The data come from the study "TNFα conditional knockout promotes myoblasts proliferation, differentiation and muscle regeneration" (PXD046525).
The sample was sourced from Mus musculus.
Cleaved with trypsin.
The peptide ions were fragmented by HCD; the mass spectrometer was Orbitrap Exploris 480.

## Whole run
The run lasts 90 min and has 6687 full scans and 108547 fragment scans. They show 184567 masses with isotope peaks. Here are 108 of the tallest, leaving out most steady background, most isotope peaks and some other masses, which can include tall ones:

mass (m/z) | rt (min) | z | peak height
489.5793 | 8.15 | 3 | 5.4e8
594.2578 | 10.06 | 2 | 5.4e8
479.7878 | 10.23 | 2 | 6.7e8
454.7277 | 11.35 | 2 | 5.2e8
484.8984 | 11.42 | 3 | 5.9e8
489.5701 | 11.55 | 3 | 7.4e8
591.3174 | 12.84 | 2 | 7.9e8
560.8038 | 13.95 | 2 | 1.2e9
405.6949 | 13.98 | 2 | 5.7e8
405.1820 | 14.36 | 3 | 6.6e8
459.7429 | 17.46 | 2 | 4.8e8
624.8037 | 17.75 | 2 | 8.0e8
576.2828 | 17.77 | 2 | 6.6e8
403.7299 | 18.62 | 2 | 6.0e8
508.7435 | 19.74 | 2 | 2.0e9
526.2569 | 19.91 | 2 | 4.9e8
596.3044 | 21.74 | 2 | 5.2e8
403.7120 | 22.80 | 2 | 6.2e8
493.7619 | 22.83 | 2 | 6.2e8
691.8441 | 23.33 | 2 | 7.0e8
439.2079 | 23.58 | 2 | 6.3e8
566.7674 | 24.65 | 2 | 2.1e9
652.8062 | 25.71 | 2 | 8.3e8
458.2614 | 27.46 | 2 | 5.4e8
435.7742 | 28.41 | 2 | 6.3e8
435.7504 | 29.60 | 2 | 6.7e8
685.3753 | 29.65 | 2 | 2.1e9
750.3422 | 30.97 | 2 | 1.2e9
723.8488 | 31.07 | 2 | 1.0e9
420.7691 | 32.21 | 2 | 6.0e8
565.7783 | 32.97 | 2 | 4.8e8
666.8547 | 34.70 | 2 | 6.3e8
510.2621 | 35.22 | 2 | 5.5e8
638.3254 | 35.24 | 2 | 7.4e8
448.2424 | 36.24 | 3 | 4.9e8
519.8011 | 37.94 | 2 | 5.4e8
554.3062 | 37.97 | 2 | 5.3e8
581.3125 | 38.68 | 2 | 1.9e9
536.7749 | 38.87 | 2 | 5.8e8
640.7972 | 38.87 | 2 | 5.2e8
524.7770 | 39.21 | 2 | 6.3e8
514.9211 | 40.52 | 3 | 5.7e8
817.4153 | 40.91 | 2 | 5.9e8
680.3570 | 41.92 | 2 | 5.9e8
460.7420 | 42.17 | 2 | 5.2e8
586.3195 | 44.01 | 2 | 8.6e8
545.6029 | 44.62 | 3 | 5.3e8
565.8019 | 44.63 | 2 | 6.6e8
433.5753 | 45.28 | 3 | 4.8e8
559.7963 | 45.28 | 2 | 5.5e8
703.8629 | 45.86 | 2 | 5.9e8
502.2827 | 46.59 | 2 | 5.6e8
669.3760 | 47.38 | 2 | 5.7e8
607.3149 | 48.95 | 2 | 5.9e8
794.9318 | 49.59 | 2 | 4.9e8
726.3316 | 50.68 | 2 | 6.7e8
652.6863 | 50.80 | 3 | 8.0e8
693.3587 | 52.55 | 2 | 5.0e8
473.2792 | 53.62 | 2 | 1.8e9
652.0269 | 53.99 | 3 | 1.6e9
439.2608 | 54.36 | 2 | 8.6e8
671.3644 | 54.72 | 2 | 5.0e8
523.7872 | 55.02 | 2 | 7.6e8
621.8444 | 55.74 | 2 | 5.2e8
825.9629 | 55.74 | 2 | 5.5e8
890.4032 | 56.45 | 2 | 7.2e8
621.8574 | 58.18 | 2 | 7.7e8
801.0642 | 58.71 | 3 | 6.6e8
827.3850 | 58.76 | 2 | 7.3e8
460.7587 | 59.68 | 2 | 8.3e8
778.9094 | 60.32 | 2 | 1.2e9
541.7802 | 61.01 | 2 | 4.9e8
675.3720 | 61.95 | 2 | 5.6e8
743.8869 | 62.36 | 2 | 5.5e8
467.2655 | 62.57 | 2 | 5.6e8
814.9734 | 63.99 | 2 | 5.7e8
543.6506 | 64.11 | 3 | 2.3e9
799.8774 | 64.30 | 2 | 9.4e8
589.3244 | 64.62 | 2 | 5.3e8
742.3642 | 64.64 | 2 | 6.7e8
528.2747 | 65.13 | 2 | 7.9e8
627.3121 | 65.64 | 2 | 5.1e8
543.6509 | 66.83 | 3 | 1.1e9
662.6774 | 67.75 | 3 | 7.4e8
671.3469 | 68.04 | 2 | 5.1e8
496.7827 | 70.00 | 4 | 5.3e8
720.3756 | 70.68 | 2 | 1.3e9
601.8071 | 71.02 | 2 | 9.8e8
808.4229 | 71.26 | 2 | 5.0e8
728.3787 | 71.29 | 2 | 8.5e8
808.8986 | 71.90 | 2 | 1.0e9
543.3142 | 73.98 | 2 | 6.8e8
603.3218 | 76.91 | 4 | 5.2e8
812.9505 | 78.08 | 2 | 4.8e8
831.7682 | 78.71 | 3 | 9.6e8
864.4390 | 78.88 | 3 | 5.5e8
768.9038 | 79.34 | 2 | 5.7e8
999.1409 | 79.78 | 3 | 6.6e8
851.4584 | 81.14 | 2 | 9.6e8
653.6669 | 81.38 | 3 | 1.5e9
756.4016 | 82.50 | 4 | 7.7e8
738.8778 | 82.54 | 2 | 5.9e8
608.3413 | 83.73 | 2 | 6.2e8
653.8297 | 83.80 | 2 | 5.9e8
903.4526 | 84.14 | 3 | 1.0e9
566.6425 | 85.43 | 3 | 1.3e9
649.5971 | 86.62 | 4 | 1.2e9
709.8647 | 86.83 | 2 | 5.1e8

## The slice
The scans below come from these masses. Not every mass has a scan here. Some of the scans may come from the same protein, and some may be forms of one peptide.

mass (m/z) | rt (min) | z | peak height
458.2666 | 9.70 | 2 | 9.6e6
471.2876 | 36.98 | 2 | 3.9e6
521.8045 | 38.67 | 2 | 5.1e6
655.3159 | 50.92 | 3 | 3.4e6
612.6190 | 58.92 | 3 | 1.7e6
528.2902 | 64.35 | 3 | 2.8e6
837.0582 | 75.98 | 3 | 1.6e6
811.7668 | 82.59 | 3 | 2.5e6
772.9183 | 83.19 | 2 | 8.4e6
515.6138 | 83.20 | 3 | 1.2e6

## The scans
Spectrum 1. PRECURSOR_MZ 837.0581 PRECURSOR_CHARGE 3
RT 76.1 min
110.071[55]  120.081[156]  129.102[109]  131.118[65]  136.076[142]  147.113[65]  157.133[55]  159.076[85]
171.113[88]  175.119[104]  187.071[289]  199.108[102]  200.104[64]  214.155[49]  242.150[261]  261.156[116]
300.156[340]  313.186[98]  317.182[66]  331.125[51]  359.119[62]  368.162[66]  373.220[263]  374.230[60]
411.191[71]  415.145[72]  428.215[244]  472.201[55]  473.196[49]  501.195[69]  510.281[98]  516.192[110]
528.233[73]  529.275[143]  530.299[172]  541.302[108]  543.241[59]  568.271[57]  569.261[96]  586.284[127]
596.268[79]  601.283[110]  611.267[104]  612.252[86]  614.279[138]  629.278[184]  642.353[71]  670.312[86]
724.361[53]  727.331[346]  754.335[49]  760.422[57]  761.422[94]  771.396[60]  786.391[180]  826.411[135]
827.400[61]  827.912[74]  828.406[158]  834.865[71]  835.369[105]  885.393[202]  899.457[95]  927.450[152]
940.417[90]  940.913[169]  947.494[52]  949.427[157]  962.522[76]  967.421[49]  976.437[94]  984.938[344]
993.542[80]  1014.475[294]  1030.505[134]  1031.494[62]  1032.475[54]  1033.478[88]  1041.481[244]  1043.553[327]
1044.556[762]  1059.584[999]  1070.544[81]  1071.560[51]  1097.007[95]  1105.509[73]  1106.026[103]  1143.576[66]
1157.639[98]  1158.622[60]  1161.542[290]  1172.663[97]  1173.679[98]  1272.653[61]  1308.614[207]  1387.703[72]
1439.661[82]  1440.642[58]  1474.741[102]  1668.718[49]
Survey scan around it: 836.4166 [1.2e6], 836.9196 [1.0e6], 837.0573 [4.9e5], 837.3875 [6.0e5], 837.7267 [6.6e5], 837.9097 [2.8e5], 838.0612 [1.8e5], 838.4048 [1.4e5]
Peaks accounted for: 110.071 [Imm-H] | 120.081 [Imm-F] | 159.076 [a2] | 175.119 [y1] | 187.071 [b2] | 300.156 [b3] | 313.186 [internal ALQ] | 331.125 [internal TND] | 373.220 [y3] | 411.191 [b4-NH3] | 428.215 [b4] | 510.281 [y4] | 541.302 [b5] | 670.312 [y5] | 727.331 [y6] | 826.411 [y7] | 834.865 [y14(2+)] | 835.369 [y14(2+)+i] | 885.393 [y15(2+)] | 927.450 [y8] | 940.417 [y16-H2O(2+)] | 940.913 [y16-NH3(2+)] | 949.427 [y16(2+)] | 976.437 [y17-NH3(2+)] | 984.938 [y17(2+)] | 1014.475 [y9] | 1032.475 [y18-H2O(2+)] | 1041.481 [y18(2+)] | 1097.007 [y19-NH3(2+)] | 1105.509 [y19(2+)] | 1161.542 [y10] | 1308.614 [y11] | 1439.661 [y12] | 1668.718 [y14]
Matches: {"DALQLAQTNDMFFSTVGC[+57.0215]HPTR": "99%"}
Further peaks fit a co-eluting peptide: TPSDDLPWGDLTLNK (2+, m/z 836.42): 147.113 [y1] | 199.108 [b2] | 261.156 [y2] | 516.192 [b5] | 629.278 [b6] | 760.422 [y7] | 1043.553 [y9]

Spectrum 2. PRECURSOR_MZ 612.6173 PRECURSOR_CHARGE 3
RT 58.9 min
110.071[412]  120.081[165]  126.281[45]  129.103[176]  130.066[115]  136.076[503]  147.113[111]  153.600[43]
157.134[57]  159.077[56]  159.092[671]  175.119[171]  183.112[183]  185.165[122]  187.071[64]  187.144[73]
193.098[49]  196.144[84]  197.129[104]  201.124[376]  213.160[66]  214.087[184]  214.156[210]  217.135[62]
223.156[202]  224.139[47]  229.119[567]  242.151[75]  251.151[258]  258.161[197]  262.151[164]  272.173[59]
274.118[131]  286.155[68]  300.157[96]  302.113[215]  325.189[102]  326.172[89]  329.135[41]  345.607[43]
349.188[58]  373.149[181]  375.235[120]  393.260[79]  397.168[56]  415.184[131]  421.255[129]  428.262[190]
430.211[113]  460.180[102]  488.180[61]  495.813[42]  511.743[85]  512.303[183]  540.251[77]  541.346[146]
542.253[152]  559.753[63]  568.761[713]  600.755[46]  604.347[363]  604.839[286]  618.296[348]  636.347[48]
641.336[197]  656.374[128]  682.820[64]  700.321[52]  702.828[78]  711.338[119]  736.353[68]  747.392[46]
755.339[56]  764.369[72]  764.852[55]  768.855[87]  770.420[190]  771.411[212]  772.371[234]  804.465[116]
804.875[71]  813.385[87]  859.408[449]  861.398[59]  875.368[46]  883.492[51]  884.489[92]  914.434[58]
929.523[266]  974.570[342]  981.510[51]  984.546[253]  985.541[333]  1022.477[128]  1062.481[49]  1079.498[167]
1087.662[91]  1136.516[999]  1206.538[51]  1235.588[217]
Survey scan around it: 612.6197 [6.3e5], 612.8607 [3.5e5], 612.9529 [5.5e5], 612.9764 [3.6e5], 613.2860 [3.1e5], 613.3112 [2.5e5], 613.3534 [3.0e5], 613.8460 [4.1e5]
Peaks accounted for: 110.071 [Imm-H] | 136.076 [Imm-Y] | 159.077 [internal DA-CO] | 159.092 [Imm-W] | 175.119 [y1] | 187.071 [internal DA] | 201.124 [a2] | 223.156 [internal HL-CO] | 229.119 [b2] | 251.151 [internal HL] | 258.161 [internal WV-CO] | 262.151 [y2] | 274.118 [internal DW-CO] | 286.155 [internal WV] | 300.157 [b3] | 302.113 [internal DW] | 373.149 [internal ADW] | 375.235 [y3] | 397.168 [b4-H2O] | 415.184 [b4] | 430.211 [y7(2+)] | 488.180 [internal DADW] | 511.743 [y8(2+)] | 512.303 [y4] | 540.251 [y9(2+)] | 559.753 [y10-H2O(2+)] | 568.761 [y10(2+)] | 618.296 [y11(2+)] | 641.336 [y5] | 700.321 [b6] | 702.828 [y12-NH3(2+)] | 711.338 [y12(2+)] | 768.855 [y13(2+)] | 772.371 [y6] | 859.408 [y7] | 1022.477 [y8] | 1062.481 [y9-NH3] | 1079.498 [y9] | 1136.516 [y10] | 1235.588 [y11]
Matches: {"LDADWVGGYSMEHLSR": "99%"}

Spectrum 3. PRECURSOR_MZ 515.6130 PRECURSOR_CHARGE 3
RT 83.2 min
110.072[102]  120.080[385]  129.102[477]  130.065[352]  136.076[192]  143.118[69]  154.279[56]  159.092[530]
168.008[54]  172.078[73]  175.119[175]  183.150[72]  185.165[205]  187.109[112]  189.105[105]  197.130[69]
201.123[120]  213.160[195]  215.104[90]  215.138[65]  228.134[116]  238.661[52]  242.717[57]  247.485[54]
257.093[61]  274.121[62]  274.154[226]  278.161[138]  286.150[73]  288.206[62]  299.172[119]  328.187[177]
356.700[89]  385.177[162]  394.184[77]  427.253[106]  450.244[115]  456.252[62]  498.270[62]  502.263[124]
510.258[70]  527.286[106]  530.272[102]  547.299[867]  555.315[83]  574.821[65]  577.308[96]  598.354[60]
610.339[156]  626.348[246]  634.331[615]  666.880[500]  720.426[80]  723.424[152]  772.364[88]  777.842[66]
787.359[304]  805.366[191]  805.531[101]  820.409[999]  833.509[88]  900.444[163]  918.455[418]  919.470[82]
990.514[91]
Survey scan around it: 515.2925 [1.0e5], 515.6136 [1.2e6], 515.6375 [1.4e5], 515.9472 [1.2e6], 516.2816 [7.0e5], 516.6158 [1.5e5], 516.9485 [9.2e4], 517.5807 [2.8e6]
Peaks accounted for: 120.080 [Imm-F] | 159.092 [Imm-W] | 175.119 [y1] | 185.165 [internal IV-CO] | 187.109 [a2] | 213.160 [internal IV] | 215.104 [b2] | 228.134 [internal VQ] | 274.121 [internal WS] | 274.154 [y4(2+)] | 286.150 [y2-NH3] | 299.172 [internal VQA] | 328.187 [b3] | 427.253 [b4] | 450.244 [y3] | 530.272 [y4-NH3] | 547.299 [y4] | 555.315 [b5] | 598.354 [a6] | 626.348 [b6] | 634.331 [y5] | 820.409 [y6] | 919.470 [y7] | 990.514 [y8]
Matches: {"VDIVQAVWSPFQR": "99%"}

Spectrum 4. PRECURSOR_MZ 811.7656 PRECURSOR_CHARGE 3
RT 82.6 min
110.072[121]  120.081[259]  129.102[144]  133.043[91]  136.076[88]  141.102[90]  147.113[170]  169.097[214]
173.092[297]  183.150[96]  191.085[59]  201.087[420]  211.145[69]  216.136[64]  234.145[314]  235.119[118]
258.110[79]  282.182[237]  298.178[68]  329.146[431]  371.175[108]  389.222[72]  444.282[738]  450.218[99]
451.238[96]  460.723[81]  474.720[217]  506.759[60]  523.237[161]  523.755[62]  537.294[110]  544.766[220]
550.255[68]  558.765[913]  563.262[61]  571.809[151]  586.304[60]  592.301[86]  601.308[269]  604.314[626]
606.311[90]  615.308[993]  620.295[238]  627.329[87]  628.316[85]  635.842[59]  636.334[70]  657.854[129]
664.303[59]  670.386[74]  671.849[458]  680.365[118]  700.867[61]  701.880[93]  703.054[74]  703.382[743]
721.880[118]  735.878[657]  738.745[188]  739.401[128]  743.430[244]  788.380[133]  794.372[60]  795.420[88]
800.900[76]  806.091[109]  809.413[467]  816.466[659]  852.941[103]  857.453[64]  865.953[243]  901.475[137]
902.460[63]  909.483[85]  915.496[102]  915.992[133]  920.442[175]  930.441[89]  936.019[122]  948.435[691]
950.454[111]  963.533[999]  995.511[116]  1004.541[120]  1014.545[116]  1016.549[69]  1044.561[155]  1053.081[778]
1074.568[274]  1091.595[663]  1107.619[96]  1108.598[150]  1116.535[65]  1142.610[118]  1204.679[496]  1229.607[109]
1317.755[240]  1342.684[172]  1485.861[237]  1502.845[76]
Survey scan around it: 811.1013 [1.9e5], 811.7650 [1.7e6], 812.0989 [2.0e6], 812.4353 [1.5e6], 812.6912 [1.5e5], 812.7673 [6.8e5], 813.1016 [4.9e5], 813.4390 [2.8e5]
Peaks accounted for: 110.072 [Imm-H] | 120.081 [Imm-F] | 129.102 [y1-H2O] | 133.043 [Imm-C(cam)] | 141.102 [internal PA-CO] | 147.113 [y1] | 169.097 [internal PA] | 173.092 [a2] | 183.150 [internal PL-CO] | 201.087 [b2] | 211.145 [internal PL] | 216.136 [y2-H2O] | 234.145 [y2] | 235.119 [internal PH] | 258.110 [internal EQ] | 282.182 [internal PAL] | 298.178 [internal PLS] | 329.146 [b3] | 371.175 [internal C[+57.0215]PL] | 444.282 [y4] | 474.720 [b8(2+)] | 537.294 [y9-H2O(2+)] | 550.255 [b10-NH3(2+)] | 558.765 [b10(2+)] | 563.262 [b5] | 586.304 [y5-H2O] | 604.314 [y5] | 615.308 [b11(2+)] | 620.295 [internal PHTFH] | 664.303 [b6] | 671.849 [b12(2+)] | 703.382 [y6] | 735.878 [b13(2+)] | 743.430 [y13(2+)] | 800.900 [b14-NH3(2+)] | 806.091 [prec-NH3(3+)] | 809.413 [b14(2+)] | 816.466 [y7] | 865.953 [b15(2+)] | 915.496 [b16(2+)] | 915.992 [b16(2+)+i] | 920.442 [a8] | 936.019 [y16(2+)] | 948.435 [b8] | 963.533 [y8] | 995.511 [b17(2+)] | 1004.541 [y17(2+)] | 1044.561 [y18-NH3(2+)] | 1053.081 [y18(2+)] | 1074.568 [y9-NH3] | 1091.595 [y9] | 1108.598 [y19-NH3(2+)] | 1204.679 [y10] | 1229.607 [b11] | 1317.755 [y11] | 1342.684 [b12] | 1485.861 [y13]
Matches: {"AEQPHTFHPALLQFLVC[+57.0215]PLSK": "99%"}

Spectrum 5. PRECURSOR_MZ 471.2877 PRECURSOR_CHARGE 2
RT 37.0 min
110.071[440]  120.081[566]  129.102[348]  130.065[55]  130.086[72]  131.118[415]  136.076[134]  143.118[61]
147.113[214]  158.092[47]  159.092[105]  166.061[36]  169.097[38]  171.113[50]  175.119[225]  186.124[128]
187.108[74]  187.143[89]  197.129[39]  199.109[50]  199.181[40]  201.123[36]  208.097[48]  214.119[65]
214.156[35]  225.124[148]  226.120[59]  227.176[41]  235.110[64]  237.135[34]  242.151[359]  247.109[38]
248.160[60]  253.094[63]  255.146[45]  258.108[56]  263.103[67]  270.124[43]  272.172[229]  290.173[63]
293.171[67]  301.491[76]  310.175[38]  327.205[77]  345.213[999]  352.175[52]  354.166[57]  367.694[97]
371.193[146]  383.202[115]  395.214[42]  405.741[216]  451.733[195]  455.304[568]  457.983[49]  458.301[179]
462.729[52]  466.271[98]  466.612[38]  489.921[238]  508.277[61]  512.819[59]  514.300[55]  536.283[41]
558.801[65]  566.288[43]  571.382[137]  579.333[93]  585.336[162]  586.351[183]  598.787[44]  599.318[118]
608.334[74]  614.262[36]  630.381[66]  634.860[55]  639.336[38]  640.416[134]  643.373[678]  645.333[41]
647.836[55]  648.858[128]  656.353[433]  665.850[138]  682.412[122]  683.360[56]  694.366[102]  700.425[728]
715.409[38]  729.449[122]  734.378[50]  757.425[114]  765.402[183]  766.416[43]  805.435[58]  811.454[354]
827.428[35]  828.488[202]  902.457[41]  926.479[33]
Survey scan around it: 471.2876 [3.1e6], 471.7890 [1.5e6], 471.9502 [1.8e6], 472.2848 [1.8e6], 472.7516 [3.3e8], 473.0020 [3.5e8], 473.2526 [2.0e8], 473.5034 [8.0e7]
Peaks accounted for: 129.102 [y1-H2O] | 130.086 [y1-NH3] | 147.113 [y1] | 214.156 [a2] | 225.124 [b2-NH3] | 242.151 [b2] | 248.160 [y2] | 327.205 [y3-H2O] | 345.213 [y3] | 354.166 [b3-NH3] | 371.193 [b3] | 405.741 [y7-H2O(2+)] | 458.301 [y4] | 466.271 [b4-H2O] | 571.382 [y5] | 682.412 [y6-H2O] | 700.425 [y6] | 811.454 [y7-NH3] | 828.488 [y7]
Matches: {"LQELLPTK": "99%"}

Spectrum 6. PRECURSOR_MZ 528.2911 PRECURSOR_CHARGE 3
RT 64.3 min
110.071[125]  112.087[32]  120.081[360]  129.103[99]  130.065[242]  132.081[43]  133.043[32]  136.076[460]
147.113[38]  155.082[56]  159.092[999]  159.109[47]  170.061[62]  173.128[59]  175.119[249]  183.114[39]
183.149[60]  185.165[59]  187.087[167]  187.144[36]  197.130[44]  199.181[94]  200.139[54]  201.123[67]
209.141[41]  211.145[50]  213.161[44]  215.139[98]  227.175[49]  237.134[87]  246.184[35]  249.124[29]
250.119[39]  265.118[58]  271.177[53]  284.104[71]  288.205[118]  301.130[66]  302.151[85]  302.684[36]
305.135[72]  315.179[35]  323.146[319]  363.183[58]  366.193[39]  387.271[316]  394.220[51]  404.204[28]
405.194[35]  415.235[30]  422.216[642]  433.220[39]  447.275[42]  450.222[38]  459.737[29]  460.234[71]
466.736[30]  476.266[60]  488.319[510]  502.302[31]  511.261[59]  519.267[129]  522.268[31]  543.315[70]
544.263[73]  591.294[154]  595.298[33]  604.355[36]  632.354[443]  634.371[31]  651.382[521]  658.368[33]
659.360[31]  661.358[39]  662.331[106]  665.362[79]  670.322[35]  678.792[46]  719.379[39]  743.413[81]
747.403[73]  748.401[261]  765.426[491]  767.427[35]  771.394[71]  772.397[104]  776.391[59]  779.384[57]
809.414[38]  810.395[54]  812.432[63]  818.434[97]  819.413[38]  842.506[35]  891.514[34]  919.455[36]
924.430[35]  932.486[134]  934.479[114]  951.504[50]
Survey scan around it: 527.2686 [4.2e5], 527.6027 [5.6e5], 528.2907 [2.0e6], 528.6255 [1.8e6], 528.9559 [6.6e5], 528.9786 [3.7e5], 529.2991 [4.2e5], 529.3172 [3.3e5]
Peaks accounted for: 110.071 [Imm-H] | 112.087 [Imm-R-NH3] | 136.076 [Imm-Y] | 159.092 [Imm-W] | 173.128 [internal TV-CO] | 175.119 [y1] | 183.114 [internal TV-H2O] | 183.149 [internal PL-CO] | 185.165 [internal VL-CO] | 197.130 [internal VP] | 201.123 [internal TV] | 209.141 [internal HV-CO] | 211.145 [internal PL] | 213.161 [internal VL] | 237.134 [internal HV] | 265.118 [internal YT] | 271.177 [y2-NH3] | 288.205 [y2] | 301.130 [internal WN] | 305.135 [b3-H2O] | 323.146 [b3] | 387.271 [y3] | 394.220 [a4] | 404.204 [b4-H2O] | 422.216 [b4] | 447.275 [internal HVPL] | 466.736 [b8(2+)] | 488.319 [y4] | 519.267 [b5] | 604.355 [a6] | 632.354 [b6] | 651.382 [y5] | 748.401 [y6-NH3] | 765.426 [y6] | 818.434 [b7] | 934.479 [y7-NH3] | 951.504 [y7]
Matches: {"NAHVPLWNYTVLR": "99%"}
Further peaks fit a co-eluting peptide: VRAC[+57.0215]GLNFADLMGR (3+, m/z 527.27): 363.183 [y3] | 476.266 [y4] | 544.263 [b5] | 591.294 [y5] | 662.331 [y6] | 771.394 [b7]

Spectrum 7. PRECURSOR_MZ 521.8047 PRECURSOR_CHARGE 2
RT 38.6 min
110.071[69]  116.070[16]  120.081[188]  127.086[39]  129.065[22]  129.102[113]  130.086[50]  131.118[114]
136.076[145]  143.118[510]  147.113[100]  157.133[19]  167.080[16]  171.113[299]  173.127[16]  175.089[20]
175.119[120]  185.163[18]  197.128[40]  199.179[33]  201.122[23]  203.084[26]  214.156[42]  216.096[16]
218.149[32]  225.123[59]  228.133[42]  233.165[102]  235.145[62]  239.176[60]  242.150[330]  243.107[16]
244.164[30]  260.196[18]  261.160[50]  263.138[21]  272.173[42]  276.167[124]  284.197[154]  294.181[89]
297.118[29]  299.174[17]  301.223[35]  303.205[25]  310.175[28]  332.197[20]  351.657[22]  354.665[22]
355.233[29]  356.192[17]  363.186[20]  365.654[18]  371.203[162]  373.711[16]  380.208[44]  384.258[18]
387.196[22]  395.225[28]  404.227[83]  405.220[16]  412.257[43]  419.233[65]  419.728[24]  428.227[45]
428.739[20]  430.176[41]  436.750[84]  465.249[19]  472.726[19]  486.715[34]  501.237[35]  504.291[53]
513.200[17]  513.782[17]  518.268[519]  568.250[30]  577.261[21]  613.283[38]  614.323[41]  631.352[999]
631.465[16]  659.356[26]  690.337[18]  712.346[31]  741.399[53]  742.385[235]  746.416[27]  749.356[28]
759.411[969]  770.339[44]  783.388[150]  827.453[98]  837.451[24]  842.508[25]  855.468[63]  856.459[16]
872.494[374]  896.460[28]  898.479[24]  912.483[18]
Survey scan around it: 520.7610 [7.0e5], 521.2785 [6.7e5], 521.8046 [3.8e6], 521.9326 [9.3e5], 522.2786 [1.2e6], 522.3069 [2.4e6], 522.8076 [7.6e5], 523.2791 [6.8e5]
Peaks accounted for: 143.118 [a2] | 171.113 [b2] | 175.119 [y1] | 214.156 [internal LQ-CO] | 228.133 [internal LN] | 242.150 [internal LQ] | 243.107 [internal NQ] | 276.167 [y2] | 284.197 [b3] | 355.233 [internal LLQ] | 356.192 [internal QLN] | 371.203 [y6-H2O(2+)] | 380.208 [y6(2+)] | 384.258 [a4] | 387.196 [y3-NH3] | 395.225 [b4-NH3] | 404.227 [y3] | 412.257 [b4] | 436.750 [y7(2+)] | 501.237 [y4-NH3] | 518.268 [y4] | 614.323 [y5-NH3] | 631.352 [y5] | 741.399 [y6-H2O] | 742.385 [y6-NH3] | 759.411 [y6] | 855.468 [y7-NH3] | 872.494 [y7]
Matches: {"GLLQLNQTR": "99%"}
Further peaks fit a co-eluting peptide: FLAVSTDYK (2+, m/z 522.27): 147.113 [y1] | 261.160 [b2] | 310.175 [y2] | 332.197 [b3] | 613.283 [y5] | 712.346 [y6] | 783.388 [y7]

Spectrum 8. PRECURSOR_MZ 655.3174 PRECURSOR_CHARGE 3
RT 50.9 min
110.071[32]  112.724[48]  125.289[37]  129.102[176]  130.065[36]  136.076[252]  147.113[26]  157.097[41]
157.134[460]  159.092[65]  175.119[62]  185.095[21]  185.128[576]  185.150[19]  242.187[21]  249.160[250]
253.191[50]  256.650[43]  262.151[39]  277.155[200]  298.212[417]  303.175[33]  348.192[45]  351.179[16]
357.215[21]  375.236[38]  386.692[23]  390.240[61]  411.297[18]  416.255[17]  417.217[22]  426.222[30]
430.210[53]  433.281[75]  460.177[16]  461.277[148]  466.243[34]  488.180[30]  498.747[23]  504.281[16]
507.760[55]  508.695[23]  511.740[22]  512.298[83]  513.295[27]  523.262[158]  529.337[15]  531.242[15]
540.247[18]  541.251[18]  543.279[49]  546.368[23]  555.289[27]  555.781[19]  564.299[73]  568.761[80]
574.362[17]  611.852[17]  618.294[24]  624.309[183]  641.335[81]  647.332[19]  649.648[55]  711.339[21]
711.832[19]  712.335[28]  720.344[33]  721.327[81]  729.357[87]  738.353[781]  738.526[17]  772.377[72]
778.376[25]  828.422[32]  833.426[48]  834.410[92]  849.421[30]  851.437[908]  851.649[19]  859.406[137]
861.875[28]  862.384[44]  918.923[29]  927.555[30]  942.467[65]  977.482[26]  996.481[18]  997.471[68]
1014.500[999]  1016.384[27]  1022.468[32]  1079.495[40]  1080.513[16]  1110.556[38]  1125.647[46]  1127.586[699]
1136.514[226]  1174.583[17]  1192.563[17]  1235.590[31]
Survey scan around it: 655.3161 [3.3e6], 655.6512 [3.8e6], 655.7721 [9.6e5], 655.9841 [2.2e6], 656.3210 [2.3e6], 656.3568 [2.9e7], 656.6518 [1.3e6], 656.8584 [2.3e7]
Relative to scan 2, the neutral mass is about 128.10 Da heavier. Shared peaks include scan 2's y8(2+), y9, y9(2+), y10, y10(2+), y11, y11(2+) and y12(2+). Shifted by that mass: that scan's b2 to 357.215 (b3 here), b4 to 543.279 (b5 here), b6 to 828.422 (b7 here).
Peaks accounted for: 110.071 [Imm-H] | 136.076 [Imm-Y] | 159.092 [Imm-W] | 175.119 [y1] | 242.187 [b2] | 256.650 [y4(2+)] | 262.151 [y2] | 357.215 [b3] | 375.236 [y3] | 386.692 [y6(2+)] | 430.210 [y7(2+)] | 488.180 [internal DADW] | 511.740 [y8(2+)] | 512.298 [y4] | 531.242 [y9-H2O(2+)] | 540.247 [y9(2+)] | 543.279 [b5] | 568.761 [y10(2+)] | 618.294 [y11(2+)] | 624.309 [y5-NH3] | 641.335 [y5] | 649.648 [prec-NH3(3+)] | 711.339 [y12(2+)] | 712.335 [b6-NH3] | 729.357 [b6] | 772.377 [y6] | 828.422 [b7] | 859.406 [y7] | 861.875 [y15(2+)] | 862.384 [y15(2+)+i] | 942.467 [b9] | 1022.468 [y8] | 1079.495 [y9] | 1136.514 [y10] | 1192.563 [b11] | 1235.590 [y11]
Matches: {"KLDADWVGGYSMEHLSR": "99%"}

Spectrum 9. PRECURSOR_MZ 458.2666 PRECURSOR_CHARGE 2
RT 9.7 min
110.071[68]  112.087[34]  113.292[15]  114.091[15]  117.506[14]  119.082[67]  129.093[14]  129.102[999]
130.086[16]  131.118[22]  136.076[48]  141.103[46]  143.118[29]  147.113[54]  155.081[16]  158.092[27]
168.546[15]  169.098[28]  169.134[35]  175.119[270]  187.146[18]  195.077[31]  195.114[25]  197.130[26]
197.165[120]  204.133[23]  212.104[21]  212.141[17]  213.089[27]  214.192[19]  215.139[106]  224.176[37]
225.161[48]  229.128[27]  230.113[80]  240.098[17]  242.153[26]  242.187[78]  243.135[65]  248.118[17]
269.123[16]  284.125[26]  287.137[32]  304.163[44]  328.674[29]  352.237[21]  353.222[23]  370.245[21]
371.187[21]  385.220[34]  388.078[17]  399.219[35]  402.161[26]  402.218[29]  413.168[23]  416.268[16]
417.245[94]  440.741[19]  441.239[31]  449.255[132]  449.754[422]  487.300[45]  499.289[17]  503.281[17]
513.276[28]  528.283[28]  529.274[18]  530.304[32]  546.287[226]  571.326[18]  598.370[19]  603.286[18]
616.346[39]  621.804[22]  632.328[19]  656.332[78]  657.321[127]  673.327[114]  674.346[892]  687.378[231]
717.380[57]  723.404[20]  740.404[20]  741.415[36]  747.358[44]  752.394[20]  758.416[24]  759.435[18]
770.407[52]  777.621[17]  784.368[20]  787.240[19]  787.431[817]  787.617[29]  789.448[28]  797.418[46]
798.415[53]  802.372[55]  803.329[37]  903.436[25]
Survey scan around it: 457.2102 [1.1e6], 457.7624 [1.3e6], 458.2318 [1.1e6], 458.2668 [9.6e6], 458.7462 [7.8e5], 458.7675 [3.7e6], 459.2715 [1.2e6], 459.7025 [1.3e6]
Peaks accounted for: 112.087 [Imm-R-NH3] | 158.092 [y1-NH3] | 175.119 [y1] | 214.192 [a2] | 215.139 [internal EI-CO] | 224.176 [b2-H2O] | 225.161 [b2-NH3] | 242.187 [b2] | 243.135 [internal EI] | 287.137 [y2-NH3] | 304.163 [y2] | 328.674 [y5-H2O(2+)] | 352.237 [b3-H2O] | 353.222 [b3-NH3] | 370.245 [b3] | 385.220 [y6-H2O(2+)] | 417.245 [y3] | 449.255 [prec-H2O(2+)] | 449.754 [prec-NH3(2+)] | 499.289 [b4] | 528.283 [y4-H2O] | 546.287 [y4] | 656.332 [y5-H2O] | 657.321 [y5-NH3] | 674.346 [y5] | 723.404 [b6-H2O] | 741.415 [b6] | 770.407 [y6-NH3] | 787.431 [y6]
Matches: {"KLQEIER": "99%"}

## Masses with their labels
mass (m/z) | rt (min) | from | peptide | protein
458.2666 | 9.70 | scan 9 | KLQEIER | Ggcx
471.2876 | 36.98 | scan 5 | LQELLPTK | Ggcx
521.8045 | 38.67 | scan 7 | GLLQLNQTR | L3hypdh
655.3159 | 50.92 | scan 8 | KLDADWVGGYSMEHLSR | Ggcx
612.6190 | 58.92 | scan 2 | LDADWVGGYSMEHLSR | Ggcx
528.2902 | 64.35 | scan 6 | NAHVPLWNYTVLR | Ggcx
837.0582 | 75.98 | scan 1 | DALQLAQTNDMFFSTVGC[+57.0215]HPTR | Tatdn1
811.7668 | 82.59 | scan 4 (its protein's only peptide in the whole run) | AEQPHTFHPALLQFLVC[+57.0215]PLSK | Pyurf (rests on one peptide)
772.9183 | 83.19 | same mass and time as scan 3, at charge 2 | VDIVQAVWSPFQR | Ggcx
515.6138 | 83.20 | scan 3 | VDIVQAVWSPFQR | Ggcx

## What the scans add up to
- Scans 2, 3, 5, 6, 8 and 9: 6 peptides of Vitamin K-dependent gamma-carboxylase (Ggcx, Q9QYC7). These scans cover residues 192-204, 218-234, 327-334, 486-498 and 665-671 of its 757 residues.